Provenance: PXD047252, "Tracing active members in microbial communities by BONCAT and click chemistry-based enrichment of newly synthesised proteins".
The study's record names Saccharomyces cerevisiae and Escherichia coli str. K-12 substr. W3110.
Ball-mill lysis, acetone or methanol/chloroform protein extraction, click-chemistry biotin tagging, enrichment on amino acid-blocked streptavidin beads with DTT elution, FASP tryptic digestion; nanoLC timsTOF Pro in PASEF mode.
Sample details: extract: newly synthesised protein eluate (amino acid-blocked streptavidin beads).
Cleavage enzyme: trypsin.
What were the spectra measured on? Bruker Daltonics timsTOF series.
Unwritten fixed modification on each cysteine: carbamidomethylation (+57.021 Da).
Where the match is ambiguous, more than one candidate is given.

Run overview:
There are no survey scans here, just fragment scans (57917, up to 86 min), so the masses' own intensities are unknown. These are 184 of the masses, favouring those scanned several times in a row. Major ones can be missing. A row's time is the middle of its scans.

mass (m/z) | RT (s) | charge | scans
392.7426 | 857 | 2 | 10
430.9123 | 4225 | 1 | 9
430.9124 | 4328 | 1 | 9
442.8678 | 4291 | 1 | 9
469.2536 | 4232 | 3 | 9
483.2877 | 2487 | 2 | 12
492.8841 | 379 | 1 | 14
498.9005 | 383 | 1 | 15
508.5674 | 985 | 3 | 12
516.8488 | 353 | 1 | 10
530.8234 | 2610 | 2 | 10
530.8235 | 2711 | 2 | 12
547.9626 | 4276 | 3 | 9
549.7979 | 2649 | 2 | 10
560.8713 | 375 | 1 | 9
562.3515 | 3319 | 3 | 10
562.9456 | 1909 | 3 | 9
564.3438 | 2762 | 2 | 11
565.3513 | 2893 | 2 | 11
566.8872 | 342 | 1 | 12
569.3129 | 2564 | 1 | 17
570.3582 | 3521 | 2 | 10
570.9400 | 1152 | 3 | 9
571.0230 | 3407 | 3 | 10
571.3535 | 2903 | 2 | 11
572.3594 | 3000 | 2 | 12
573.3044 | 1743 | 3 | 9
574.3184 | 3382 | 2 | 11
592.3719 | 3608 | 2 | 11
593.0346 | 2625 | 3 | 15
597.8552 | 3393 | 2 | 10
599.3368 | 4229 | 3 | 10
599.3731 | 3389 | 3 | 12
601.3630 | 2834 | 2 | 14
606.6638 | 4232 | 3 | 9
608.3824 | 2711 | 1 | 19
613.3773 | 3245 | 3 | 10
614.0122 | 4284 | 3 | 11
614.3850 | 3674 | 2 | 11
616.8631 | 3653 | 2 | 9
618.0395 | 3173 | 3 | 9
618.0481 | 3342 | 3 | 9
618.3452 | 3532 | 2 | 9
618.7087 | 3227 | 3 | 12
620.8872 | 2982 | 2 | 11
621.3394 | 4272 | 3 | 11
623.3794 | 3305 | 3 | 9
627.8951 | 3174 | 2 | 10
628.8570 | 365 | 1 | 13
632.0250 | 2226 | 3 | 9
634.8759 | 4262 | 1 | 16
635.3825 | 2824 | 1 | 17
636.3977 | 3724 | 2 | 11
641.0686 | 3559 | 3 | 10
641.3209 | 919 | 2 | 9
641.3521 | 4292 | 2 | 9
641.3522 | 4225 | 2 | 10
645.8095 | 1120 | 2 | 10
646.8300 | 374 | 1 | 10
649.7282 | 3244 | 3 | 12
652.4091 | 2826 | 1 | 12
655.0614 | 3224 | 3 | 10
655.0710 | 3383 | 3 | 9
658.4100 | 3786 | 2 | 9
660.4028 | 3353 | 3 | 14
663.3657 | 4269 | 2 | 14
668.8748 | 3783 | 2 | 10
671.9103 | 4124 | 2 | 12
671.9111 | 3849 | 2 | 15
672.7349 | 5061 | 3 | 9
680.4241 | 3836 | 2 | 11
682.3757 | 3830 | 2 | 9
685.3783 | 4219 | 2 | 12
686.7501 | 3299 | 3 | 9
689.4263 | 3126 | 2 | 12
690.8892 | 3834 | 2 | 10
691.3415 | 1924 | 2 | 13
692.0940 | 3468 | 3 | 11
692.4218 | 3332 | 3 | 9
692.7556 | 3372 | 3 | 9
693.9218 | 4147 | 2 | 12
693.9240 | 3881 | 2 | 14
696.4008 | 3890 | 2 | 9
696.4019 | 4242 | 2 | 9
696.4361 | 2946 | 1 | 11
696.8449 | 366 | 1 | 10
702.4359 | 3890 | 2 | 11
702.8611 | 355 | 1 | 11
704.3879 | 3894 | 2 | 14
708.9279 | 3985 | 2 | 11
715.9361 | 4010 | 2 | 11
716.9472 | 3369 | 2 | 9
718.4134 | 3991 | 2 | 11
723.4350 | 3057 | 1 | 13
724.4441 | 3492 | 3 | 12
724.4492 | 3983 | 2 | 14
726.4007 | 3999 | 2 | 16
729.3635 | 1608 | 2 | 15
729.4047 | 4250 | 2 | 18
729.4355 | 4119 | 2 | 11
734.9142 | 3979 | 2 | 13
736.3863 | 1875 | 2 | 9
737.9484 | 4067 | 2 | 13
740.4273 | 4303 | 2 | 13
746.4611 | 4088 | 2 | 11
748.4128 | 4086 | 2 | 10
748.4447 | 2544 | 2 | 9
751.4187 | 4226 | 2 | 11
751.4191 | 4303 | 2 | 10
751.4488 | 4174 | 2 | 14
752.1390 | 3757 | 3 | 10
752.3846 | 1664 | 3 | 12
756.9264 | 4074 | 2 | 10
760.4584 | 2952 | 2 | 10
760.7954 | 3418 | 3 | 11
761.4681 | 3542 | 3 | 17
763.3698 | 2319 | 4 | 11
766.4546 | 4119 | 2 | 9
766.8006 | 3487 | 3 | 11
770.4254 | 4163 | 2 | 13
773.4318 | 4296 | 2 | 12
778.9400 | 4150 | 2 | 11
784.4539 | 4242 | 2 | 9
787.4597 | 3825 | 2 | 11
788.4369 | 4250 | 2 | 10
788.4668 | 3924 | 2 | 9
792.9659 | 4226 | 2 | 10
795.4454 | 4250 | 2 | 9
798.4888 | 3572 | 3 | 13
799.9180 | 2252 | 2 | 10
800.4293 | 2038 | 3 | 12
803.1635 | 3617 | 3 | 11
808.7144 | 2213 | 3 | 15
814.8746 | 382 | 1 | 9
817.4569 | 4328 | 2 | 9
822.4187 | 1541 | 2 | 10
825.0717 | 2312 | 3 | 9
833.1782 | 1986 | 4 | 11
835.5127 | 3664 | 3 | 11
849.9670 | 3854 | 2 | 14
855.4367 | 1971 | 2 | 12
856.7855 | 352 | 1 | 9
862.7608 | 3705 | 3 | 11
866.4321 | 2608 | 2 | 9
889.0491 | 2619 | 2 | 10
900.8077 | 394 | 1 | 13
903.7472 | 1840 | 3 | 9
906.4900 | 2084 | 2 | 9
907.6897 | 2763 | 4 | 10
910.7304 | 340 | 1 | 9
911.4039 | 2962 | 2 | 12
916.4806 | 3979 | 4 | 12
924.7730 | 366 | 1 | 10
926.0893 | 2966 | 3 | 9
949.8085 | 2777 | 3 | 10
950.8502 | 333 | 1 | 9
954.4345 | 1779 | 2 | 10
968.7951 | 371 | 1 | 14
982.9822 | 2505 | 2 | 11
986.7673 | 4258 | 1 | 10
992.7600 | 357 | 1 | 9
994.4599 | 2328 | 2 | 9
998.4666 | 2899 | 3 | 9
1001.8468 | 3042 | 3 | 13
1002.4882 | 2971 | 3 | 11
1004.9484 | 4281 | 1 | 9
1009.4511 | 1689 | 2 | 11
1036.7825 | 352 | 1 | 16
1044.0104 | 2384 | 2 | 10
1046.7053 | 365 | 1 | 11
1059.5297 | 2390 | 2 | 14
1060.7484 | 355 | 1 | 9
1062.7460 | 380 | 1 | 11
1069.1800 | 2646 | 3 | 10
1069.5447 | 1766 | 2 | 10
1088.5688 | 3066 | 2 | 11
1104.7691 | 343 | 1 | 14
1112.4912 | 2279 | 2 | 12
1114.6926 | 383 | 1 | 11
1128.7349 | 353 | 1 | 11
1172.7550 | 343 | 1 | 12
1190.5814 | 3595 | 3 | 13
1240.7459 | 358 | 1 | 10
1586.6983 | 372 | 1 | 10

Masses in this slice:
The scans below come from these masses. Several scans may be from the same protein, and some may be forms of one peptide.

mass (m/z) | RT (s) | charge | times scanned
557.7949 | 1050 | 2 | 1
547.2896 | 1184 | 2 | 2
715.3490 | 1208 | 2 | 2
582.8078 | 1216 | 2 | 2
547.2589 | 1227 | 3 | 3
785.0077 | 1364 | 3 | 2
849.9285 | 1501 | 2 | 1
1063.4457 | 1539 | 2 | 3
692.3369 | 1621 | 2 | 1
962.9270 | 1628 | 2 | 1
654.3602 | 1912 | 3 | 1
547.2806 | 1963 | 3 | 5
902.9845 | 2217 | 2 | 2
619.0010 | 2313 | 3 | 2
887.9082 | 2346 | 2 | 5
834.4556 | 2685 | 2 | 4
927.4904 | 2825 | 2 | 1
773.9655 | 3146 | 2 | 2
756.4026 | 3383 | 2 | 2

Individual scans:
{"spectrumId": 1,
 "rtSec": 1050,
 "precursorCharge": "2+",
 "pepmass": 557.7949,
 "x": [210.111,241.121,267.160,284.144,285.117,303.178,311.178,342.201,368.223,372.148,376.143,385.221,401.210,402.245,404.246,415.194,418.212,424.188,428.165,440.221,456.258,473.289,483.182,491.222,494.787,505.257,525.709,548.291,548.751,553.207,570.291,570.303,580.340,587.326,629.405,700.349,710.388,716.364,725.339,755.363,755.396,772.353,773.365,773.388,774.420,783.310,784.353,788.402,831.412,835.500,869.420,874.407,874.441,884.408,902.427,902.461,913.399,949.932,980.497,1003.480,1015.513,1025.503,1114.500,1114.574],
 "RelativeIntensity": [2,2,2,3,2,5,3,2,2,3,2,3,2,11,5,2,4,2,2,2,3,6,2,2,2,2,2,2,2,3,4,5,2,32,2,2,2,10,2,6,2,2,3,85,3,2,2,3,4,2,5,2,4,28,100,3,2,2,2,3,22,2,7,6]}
ID: VLEGENAVQR
Estimated probability: 99%
Peak annotations: y8 902.43, y7 773.39, y5 587.33, y8-H2O 884.41, y9 1015.51, y3 402.25, y6 716.36, y4 473.29, y2 303.18, y5-NH3 570.30, internal GENA 372.15, y3-NH3 385.22, y4-NH3 456.26, b3 342.20

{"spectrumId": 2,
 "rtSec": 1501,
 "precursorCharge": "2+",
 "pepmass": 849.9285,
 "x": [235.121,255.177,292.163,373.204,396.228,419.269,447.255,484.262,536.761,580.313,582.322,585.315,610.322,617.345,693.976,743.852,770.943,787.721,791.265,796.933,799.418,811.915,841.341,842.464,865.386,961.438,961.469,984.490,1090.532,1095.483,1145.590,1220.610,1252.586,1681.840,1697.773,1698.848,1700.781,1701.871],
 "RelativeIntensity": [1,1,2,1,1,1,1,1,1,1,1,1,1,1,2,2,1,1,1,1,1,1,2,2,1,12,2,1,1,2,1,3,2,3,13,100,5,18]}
ID: VLAYYKPEGELCTR
Estimated probability: 90%
Peak annotations: parent 1698.85, y8 961.44, y10 1252.59, y12^2 743.85, b5 610.32, y9-NH3^2 536.76, b4 447.26

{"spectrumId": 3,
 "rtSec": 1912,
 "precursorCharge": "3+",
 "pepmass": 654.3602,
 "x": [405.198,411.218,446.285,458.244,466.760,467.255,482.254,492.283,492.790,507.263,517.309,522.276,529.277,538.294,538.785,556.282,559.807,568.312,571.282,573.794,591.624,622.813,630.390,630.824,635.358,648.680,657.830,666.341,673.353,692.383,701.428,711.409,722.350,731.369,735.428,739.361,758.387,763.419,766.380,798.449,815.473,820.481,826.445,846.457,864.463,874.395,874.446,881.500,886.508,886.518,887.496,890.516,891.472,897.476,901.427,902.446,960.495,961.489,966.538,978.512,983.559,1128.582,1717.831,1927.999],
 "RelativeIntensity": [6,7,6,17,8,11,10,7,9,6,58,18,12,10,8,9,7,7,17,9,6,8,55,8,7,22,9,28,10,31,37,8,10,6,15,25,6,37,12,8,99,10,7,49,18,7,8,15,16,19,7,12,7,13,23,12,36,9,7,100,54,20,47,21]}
ID: HRDLLGATNPANALAGTLR
Estimated probability: 99%
Peak annotations: b9 978.51, y8 815.47, y5 517.31, y6 630.39, y10 983.56, b8-H2O 846.46, y7 701.43, b7 763.42, b9-H2O 960.50, b6 692.38, b13^2 666.34, parent-NH3^3 648.68, b11-H2O 1128.58, b8 864.46, b4 522.28, y9 886.51, a7 735.43, b10-H2O^2 529.28, internal PANALA 538.29, b13-NH3^2 657.83, b9-NH3 961.49, b12^2 630.82, y8-NH3 798.45, b5 635.36, y10^2 492.28, y10-NH3 966.54

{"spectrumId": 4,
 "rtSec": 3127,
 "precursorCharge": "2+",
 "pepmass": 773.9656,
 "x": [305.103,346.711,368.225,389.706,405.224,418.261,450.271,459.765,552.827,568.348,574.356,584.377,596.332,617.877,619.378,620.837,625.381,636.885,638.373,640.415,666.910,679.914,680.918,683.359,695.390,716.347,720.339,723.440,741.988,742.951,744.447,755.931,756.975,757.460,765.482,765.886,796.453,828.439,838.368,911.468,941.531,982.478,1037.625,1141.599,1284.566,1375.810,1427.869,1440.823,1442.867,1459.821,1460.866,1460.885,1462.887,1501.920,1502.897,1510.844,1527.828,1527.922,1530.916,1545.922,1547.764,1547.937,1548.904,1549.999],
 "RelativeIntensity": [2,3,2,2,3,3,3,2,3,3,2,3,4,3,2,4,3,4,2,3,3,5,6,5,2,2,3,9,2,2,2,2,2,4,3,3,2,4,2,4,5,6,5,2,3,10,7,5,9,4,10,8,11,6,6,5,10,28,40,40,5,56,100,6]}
ID: no confident match

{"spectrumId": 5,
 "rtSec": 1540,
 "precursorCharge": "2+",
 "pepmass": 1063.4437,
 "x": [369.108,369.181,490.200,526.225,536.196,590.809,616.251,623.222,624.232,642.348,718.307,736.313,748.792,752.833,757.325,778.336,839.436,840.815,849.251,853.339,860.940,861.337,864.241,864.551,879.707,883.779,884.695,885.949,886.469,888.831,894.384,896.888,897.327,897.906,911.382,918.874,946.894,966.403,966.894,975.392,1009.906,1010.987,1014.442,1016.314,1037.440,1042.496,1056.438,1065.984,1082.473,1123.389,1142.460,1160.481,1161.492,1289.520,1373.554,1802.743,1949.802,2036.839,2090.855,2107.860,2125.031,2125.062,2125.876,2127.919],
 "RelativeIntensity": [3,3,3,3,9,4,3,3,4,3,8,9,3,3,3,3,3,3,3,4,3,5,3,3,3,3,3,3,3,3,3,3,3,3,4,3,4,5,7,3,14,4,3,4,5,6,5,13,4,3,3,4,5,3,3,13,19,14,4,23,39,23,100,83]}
ID: ADYADSLTENGTHGSDSVESA
Estimated probability: 90%
Peak annotations: parent 2125.88, b19 1949.80, b20-H2O^2 1009.91, b20 2036.84, b18-H2O 1802.74, b5 536.20, b7 736.31, b7-H2O 718.31, b19-NH3^2 966.89, b17^2 861.34, b9 966.40, y12 13C 1161.49, y12 1160.48, b19^2 975.39, b6 623.22, y14-NH3 1373.55, y13 1289.52, y12-H2O 1142.46

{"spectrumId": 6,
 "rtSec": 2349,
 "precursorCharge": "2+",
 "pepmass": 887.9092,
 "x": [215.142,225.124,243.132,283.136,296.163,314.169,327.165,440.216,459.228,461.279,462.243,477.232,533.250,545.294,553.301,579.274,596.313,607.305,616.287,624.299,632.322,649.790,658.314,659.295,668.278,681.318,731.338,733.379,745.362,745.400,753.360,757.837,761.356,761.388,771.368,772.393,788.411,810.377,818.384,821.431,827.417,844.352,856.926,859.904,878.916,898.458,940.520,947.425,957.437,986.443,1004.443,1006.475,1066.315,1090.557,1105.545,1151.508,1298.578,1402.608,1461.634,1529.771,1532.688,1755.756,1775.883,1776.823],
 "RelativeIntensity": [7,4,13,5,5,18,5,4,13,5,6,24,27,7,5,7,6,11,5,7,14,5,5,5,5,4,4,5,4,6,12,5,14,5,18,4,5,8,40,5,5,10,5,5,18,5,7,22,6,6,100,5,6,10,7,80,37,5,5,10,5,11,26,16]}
ID: EIAYFFGEGEVCPRT
Estimated probability: 99%
Peak annotations: y9 1004.44, y10 1151.51, y7 818.38, y11 1298.58, y4 533.25, b4 477.23, y8 947.43, b3 314.17, b6 771.37, parent-H2O^2 878.92, y5 632.32, y6 761.36, b2 243.13, b4-H2O 459.23, b6-H2O 753.36, b7-H2O 810.38, b5 624.30, a2 215.14, y9-H2O 986.44, b8 957.44, y13-H2O^2 757.84, y11^2 649.79, y12 1461.63, b3-H2O 296.16, y13 1532.69, b12 1402.61, y12^2 731.34, b2-H2O 225.12

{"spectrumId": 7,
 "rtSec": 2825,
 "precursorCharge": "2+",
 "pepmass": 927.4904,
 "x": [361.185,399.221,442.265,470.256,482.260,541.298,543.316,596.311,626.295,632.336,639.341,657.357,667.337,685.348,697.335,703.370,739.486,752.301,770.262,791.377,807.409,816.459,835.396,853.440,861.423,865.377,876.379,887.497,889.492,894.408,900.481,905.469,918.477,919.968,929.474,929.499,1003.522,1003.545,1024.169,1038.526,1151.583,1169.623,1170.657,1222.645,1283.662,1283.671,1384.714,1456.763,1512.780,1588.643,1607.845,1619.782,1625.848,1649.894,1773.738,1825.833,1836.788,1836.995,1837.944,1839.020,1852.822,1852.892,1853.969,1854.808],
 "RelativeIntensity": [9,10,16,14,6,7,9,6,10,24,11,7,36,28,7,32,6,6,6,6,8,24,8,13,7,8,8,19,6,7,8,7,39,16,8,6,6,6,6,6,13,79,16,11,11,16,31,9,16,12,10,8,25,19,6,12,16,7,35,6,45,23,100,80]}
ID: DLLGATNPANALAGTLRAD
Estimated probability: 99%
Peak annotations: parent 1853.97, y12 1169.62, parent-H2O^2 918.48, b7-H2O 667.34, y7 703.37, y14 1384.71, b7 685.35, y17 1625.85, y8 816.46, y6 632.34, b17 1649.89, y9 887.50, a5 442.27, y13 1283.67, y16 1512.78, b5 470.26, b9 853.44, b12 1151.58, b13 1222.65, b4 399.22, y17-H2O 1607.85, y3 361.19, a7 657.36, b11 1038.53

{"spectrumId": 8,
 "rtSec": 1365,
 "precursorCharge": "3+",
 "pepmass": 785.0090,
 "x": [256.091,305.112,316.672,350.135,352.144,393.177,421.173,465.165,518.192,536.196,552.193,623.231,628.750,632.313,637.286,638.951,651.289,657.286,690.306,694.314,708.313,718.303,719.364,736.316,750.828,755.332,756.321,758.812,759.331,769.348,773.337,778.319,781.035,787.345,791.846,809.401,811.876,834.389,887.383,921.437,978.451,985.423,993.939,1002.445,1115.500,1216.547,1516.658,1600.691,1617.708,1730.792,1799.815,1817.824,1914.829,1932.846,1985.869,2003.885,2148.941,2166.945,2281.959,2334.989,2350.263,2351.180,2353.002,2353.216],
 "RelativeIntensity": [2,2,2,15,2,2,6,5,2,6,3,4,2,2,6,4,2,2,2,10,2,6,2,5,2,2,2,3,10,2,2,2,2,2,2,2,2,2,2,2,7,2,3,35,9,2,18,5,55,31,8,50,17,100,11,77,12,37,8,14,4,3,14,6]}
Against scan 5, this peptide measures about 227.13 Da heavier. Recurring here: that scan's b5, b6 and b7. Shifted by that mass: scan 5's y13 to 1516.66 (y15 here).
ID: ADYADSLTENGTHGSDSVESAAR
Estimated probability: 99%
Peak annotations: y19 1932.85, y20 2003.89, y16 1617.71, y18 1817.82, y21 2166.95, y20^2 1002.45, y17 1730.79, y15 1516.66, y19-H2O 1914.83, b3 350.14, parent 2353.00, y21-H2O 2148.94, y20-H2O 1985.87, y14^2 694.31, y11 1115.50, y18-H2O 1799.82, y22 2281.96, y10 978.45, b5 536.20, b7-H2O 718.30, b4 421.17, y13^2 637.29, y16-NH3 1600.69, b7 736.32, b6 623.23, y20-NH3^2 993.94, y6^2 316.67, y9 921.44, a4 393.18, a7 708.31, b5-H2O 518.19, y7 719.36, y8 834.39, y12 1216.55

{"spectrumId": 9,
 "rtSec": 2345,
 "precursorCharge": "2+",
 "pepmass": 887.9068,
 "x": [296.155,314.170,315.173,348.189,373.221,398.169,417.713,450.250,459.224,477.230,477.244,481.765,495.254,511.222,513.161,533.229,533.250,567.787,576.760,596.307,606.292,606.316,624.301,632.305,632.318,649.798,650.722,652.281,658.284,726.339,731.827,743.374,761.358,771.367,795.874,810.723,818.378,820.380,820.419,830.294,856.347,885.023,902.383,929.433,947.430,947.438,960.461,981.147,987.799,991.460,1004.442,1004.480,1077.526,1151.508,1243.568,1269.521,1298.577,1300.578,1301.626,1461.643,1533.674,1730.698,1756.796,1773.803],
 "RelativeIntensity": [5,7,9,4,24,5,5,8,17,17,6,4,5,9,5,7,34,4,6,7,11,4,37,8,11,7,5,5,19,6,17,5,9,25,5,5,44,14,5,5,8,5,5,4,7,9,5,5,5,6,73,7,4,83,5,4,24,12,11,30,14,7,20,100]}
Same precursor as scan 6 and at about the same time. Recurring here: that scan's y6, y7, y8, y9, y10, y11, y11^2 and y12.
ID: EIAYFFGEGEVCPRT
Estimated probability: 99%
Peak annotations: y10 1151.51, y9 1004.44, y7 818.38, b5 624.30, y4 533.25, y12 1461.64, b6 771.37, y11 1298.58, y3 373.22, b4-H2O 459.22, b4 477.23, y5 632.32, b5-H2O 606.29, y6 761.36, y11^2 649.80, a5 596.31, y8 947.43, b3 314.17, a6 743.37, internal IAY 348.19

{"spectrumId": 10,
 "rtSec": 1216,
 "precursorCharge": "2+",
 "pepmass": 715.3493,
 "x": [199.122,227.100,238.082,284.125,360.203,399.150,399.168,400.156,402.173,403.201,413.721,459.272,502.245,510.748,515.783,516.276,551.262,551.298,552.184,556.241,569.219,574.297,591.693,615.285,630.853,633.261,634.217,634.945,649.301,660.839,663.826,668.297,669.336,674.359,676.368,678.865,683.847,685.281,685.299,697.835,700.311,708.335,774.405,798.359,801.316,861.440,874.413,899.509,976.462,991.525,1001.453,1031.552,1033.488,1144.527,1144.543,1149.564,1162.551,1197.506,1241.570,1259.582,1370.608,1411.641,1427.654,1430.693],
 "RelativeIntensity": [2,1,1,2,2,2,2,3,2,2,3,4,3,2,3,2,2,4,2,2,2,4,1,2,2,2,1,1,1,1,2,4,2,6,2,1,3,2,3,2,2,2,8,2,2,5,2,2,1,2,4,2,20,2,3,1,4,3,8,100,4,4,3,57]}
ID: AVPEGDSTVDVANR
Estimated probability: 99%
Peak annotations: y12 1259.58, y10 1033.49, y7 774.41, y12-H2O 1241.57, y8 861.44, y11 1162.55, y5 574.30, y4 459.27, internal PEGD 399.15, internal PEG 284.13, y11-H2O 1144.53, y3 360.20, y9 976.46, internal PE 227.10

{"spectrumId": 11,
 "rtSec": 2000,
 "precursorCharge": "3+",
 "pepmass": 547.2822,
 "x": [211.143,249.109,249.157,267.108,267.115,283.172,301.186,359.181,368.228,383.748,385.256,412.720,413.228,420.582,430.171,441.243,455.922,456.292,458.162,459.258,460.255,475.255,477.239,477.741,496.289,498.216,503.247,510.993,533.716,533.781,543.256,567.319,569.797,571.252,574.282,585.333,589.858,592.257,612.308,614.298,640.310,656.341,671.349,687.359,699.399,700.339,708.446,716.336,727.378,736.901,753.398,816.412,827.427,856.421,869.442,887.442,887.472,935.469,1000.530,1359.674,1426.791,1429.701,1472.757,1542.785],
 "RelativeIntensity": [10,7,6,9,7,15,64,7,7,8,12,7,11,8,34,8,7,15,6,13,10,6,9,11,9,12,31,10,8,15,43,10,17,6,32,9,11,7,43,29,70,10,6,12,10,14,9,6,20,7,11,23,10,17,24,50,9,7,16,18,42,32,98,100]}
ID: LEESASAAPIPNDIGR
Estimated probability: 35%
Peak annotations: b9 856.42, y4 460.26, y8^2 441.24, y6 671.35

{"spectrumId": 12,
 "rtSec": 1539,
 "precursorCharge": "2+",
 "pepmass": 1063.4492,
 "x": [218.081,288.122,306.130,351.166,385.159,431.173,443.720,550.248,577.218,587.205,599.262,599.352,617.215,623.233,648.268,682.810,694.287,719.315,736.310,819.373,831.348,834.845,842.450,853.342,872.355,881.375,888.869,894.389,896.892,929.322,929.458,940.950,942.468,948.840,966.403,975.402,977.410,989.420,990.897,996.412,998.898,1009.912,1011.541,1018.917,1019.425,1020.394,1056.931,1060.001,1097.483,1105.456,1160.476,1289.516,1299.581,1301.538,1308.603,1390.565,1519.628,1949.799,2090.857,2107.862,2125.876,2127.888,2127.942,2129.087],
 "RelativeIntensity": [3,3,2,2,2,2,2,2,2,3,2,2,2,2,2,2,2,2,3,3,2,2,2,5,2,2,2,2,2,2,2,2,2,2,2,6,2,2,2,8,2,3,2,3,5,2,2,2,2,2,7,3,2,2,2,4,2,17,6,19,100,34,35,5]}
Same precursor as scan 5 and at about the same time. Recurring here: that scan's b6, b7, b9, b19, b19^2, y12 and y13.
ID: ADYADSLTENGTHGSDSVESA
Estimated probability: 90%
Peak annotations: parent 2125.88, b19 1949.80, y12 1160.48, b19^2 975.40, y20-NH3^2 1019.43, y14 1390.57, b20^2 1018.92, b7 736.31, b20-H2O^2 1009.91, y13 1289.52, y3-H2O 288.12, y10 989.42, b6 623.23, b9 966.40, b15 1519.63, y7 694.29, y3 306.13, y18^2 888.87

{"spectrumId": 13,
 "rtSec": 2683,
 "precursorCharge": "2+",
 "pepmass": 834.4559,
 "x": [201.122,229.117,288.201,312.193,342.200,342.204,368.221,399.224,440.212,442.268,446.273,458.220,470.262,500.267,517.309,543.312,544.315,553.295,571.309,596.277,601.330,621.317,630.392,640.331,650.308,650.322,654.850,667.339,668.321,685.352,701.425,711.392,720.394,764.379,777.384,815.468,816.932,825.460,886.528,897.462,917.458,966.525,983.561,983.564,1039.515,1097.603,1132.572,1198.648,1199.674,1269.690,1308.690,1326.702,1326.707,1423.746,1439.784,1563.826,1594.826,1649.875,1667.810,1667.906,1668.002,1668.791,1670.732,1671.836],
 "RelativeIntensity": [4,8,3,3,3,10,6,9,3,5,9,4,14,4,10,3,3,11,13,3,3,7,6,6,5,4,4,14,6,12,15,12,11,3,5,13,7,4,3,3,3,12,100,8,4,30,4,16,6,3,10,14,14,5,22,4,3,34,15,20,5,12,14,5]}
Relative to scan 7, the neutral mass is about 186.07 Da lighter. The peaks in common include that scan's b4, b5 and b7. Shifted by that mass: scan 7's y6 to 446.27 (y4 here), y7 to 517.31 (y5 here), y8 to 630.39 (y6 here), y9 to 701.43 (y7 here), y12 to 983.56 (y10 here).
ID: DLLGATNPANALAGTLR
Estimated probability: 99%
Peak annotations: y11 1097.60, y15 1439.78, parent 1667.91, y12 1198.65, y7 701.43, b5 470.26, y14 1326.71, b7-H2O 667.34, y8 815.47, b6 571.31, y15-H2O^2 711.39, b7 685.35, y10-NH3 966.53, b6-H2O 553.30, y15^2 720.39, y14-H2O 1308.69, y5 517.31, b3 342.20, b4 399.22, y4 446.27, b2 229.12, y10 983.56, y6 630.39, b7-NH3 668.32, a5 442.27, y14-H2O^2 654.85, parent-H2O^2 825.46, a2 201.12, y2 288.20, y13 1269.69, b8-H2O 764.38, a6 543.31

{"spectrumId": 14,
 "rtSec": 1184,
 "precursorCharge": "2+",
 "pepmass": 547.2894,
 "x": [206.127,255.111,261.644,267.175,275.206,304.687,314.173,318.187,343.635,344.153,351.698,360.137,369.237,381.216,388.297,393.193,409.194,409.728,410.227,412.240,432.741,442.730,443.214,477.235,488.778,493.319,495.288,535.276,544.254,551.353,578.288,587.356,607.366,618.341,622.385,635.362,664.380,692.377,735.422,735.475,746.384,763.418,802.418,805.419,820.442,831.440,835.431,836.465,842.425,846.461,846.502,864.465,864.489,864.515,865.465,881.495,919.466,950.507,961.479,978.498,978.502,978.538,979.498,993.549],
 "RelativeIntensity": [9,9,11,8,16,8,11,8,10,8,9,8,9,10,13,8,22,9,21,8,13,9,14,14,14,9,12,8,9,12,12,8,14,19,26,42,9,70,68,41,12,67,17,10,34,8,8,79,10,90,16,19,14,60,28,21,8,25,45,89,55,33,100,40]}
Against scan 3, the neutral mass is about 867.49 Da lighter. Recurring here: that scan's b5, b6, b7, b8 and b9.
ID: HRDLLGATNP
Estimated probability: 98%
Peak annotations: b8-H2O 846.46, b6 692.38, a7 735.42, b7 763.42, b9 978.50, b9-NH3 961.48, b5 635.36, b3 409.19, b8 864.47, b5-NH3 618.34, a5 607.37, b8^2 432.74, b7-NH3 746.38, internal GATN 344.15, b5^2 318.19

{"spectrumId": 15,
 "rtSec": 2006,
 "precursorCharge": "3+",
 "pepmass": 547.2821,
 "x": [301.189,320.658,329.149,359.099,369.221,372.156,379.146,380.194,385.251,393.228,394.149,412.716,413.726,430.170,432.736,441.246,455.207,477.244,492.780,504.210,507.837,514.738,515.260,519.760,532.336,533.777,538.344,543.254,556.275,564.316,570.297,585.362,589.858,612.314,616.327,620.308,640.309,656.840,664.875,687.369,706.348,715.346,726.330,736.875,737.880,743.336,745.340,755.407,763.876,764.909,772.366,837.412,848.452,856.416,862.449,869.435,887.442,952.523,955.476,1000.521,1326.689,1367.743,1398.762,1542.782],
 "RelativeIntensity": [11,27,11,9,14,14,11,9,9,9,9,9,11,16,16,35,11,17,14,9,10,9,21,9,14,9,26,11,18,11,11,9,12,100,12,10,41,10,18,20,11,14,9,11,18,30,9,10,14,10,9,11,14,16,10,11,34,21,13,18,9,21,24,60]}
ID: LEESASAAPIPNDIGR
Estimated probability: 45%
Peak annotations: y8^2 441.25, y9 952.52, y5-H2O 556.28, y8-NH3^2 432.74, b9 856.42, y15^2 763.88

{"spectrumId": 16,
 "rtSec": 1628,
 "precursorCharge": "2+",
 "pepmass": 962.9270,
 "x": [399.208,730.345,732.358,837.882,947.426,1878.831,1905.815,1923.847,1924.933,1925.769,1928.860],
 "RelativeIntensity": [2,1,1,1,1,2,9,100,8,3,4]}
ID: no reliable match

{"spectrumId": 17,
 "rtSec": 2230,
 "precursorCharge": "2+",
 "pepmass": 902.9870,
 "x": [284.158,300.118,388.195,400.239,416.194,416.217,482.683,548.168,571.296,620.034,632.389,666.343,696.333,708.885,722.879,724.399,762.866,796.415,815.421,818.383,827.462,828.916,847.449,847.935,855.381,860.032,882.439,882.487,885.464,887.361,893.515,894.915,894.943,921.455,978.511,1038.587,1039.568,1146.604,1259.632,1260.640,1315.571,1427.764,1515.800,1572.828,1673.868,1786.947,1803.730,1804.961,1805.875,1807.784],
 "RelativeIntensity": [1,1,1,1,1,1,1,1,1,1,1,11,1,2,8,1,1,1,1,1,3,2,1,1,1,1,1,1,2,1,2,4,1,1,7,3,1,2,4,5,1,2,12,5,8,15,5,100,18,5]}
Compared with scan 3, the neutral mass is about 156.10 Da lighter. The peaks in common include scan 3's b9 and b13^2. Shifted by that mass: scan 3's y10 to 827.46 (y9 here).
ID: HRDLLGATNPANALAGTL
Estimated probability: 90%
Peak annotations: parent 1804.96, b15 1515.80, b13^2 666.34, b14^2 722.88, b17 1673.87, b9 978.51, b16 1572.83, b12 1260.64, y9 827.46, b11 1146.60, b8-NH3 847.45

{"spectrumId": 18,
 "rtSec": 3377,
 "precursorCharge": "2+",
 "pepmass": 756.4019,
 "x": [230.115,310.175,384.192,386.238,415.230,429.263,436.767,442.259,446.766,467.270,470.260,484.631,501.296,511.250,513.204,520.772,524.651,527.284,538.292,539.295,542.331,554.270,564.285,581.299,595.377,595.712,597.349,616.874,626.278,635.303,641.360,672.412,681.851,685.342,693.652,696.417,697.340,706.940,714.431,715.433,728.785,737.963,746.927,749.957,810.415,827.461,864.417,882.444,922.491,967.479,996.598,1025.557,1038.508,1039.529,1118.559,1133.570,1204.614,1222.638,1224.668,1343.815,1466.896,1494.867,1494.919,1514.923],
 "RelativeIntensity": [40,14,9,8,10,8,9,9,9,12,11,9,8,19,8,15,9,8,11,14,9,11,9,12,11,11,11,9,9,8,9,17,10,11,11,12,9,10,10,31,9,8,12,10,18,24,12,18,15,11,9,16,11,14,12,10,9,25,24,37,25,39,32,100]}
Against scan 13, the neutral mass is about 156.11 Da lighter. Recurring here: that scan's b5 and b7. Shifted by that mass: scan 13's y10 to 827.46 (y9 here).
ID: DLLGATNPANALAGTL
Estimated probability: 75%
Peak annotations: b13 1222.64, y9 827.46, b11 1038.51, b10 967.48, b5 470.26, b7 685.34, y7-H2O 641.36, b13-H2O 1204.61

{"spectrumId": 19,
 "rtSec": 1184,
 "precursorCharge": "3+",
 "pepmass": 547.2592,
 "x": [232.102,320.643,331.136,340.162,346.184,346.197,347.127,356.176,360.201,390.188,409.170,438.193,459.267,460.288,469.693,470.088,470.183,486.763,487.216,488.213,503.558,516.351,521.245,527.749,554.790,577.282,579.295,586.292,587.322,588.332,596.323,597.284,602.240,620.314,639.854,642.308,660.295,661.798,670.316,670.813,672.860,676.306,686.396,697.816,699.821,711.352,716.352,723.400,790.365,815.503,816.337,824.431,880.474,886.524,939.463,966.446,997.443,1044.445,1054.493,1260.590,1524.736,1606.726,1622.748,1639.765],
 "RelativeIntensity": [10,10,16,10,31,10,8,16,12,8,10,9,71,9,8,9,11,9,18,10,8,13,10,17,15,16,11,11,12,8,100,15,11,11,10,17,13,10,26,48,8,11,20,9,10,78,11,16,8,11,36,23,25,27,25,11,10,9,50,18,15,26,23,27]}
ID: not identified

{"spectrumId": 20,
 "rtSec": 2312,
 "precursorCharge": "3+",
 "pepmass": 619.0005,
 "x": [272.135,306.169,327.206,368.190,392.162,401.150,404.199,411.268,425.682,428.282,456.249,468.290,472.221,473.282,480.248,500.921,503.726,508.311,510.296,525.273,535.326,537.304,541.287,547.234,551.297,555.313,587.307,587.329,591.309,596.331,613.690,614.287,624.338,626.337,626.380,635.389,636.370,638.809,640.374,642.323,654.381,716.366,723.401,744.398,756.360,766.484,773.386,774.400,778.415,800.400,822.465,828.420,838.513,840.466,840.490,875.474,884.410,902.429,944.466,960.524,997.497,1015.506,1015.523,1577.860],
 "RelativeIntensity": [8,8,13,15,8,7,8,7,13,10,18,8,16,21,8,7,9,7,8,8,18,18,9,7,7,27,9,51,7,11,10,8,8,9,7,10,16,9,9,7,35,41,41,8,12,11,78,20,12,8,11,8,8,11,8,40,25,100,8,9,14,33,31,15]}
Compared with scan 1, this peptide measures about 740.40 Da heavier. The peaks in common include that scan's y4, y5, y6, y7, y8 and y9.
ID: TSGPIVVSVLEGENAVQR
Estimated probability: 99%
Peak annotations: y8 902.43, y7 773.39, y5 587.33, b8-H2O 723.40, y6 716.37, b7 654.38, y9 1015.52, b6 555.31, y8-H2O 884.41, y4 473.28, b5 456.25, b6-H2O 537.30, b7-H2O 636.37, y9-H2O 997.50, y7-NH3 756.36, b9-H2O 822.47, b9 840.49, y12-NH3^2 642.32

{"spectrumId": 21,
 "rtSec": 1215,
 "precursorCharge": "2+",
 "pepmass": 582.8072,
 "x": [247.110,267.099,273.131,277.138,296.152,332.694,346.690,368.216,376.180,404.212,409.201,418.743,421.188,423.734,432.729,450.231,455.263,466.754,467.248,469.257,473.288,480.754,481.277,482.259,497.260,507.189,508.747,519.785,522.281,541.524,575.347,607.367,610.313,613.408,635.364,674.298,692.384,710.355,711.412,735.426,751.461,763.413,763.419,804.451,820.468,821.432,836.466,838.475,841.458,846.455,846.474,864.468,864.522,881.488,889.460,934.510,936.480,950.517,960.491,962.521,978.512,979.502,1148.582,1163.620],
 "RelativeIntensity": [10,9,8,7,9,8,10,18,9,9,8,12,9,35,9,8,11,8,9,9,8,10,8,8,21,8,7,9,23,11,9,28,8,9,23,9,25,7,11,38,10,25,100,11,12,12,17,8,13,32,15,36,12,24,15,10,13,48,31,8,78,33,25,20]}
Against scan 14, the neutral mass is about 71.04 Da heavier. Shared peaks include scan 14's b3, b5, b6, b7, b8 and b9.
ID: HRDLLGATNPA
Estimated probability: 99%
Peak annotations: b7 763.42, b9 978.51, a9 950.52, a7 735.43, b8 864.47, b8-H2O^2 423.73, b8-H2O 846.46, b9-H2O 960.49, a5 607.37, b6 692.38, b4 522.28, b5 635.36, b9-H2O^2 480.75, b6^2 346.69, b8^2 432.73, b3 409.20, b2-NH3 277.14

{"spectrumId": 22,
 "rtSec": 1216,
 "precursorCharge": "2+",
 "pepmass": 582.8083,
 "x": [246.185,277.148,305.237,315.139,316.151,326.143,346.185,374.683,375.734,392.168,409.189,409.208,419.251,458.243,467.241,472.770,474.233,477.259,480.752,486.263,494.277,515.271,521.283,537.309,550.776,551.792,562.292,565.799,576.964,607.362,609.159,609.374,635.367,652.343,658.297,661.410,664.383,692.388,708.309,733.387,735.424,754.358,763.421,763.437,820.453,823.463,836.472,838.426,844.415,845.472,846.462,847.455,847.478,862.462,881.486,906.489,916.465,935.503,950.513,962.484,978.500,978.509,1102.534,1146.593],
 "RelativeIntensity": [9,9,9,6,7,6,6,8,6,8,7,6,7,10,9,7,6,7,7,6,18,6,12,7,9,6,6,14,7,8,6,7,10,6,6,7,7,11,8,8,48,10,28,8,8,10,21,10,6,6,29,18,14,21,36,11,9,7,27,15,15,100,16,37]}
Same precursor as scan 21 and at about the same time. The peaks in common include scan 21's b5, b6, b7 and b9.
ID: HRDLLGATNPA
Estimated probability: 95%
Peak annotations: b9 978.51, a7 735.42, b8-H2O 846.46, b7 763.42, a9 950.51, b8-NH3 847.46, b6 692.39, b5 635.37, b3-NH3 392.17, b9-H2O^2 480.75, b3 409.19

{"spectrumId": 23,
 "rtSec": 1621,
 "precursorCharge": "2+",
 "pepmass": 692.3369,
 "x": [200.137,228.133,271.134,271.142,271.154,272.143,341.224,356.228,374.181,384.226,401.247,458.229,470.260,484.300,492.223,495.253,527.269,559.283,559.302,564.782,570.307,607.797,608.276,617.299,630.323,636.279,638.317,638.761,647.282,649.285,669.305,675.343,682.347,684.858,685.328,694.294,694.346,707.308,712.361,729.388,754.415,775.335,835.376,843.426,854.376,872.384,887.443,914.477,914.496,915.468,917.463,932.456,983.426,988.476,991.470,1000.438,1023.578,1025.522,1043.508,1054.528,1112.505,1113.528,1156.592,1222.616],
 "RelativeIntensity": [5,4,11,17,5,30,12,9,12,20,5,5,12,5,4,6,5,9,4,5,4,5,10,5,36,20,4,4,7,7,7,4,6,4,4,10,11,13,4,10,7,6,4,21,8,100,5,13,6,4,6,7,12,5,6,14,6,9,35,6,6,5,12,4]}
ID: GVNIQPQDSAHAF
Estimated probability: 99%
Peak annotations: y8 872.38, b4 384.23, b3 271.14, y9 1000.44, y9-NH3 983.43, y3 374.18, a4 356.23, y8-H2O 854.38, y6 647.28, b5-NH3 495.25, y7 775.34, y10 1113.53, y9-NH3^2 492.22

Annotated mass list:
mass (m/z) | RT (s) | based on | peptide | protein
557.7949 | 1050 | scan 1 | VLEGENAVQR | ndk
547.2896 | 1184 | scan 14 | HRDLLGATNP | ndk
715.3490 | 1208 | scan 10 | AVPEGDSTVDVANR | pncA
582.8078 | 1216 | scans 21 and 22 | HRDLLGATNPA | ndk
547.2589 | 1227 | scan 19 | unlabelled | -
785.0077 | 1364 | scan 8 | ADYADSLTENGTHGSDSVESAAR | ndk
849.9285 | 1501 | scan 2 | VLAYYKPEGELCTR | rluB
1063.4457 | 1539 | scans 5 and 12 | ADYADSLTENGTHGSDSVESA | ndk
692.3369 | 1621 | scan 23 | GVNIQPQDSAHAF | pncA
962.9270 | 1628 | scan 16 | unlabelled | -
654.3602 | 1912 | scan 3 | HRDLLGATNPANALAGTLR | ndk
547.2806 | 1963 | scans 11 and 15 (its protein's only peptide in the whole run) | LEESASAAPIPNDIGR (only a guess) | HIR2, if the peptide is right (rests on one peptide)
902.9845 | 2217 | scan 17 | HRDLLGATNPANALAGTL | ndk
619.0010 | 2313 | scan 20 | TSGPIVVSVLEGENAVQR | ndk
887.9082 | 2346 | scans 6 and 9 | EIAYFFGEGEVCPRT | ndk
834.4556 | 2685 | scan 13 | DLLGATNPANALAGTLR | ndk
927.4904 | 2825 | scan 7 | DLLGATNPANALAGTLRAD | ndk
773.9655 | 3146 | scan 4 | unlabelled | -
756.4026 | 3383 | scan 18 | DLLGATNPANALAGTL (uncertain) | ndk, if the peptide is right

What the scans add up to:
- Scans 1, 3, 5, 6, 7, 8, 9, 12, 13, 14, 17, 20, 21 and 22: 11 peptides of Nucleoside diphosphate kinase (ndk, P0A764). These scans cover residues 68-142 of its 143 residues. Scan 18 may belong here too.
- Scans 10 and 23: 2 peptides of Nicotinamidase (pncA, P21369). These scans cover residues 22-35 and 180-192 of its 213 residues.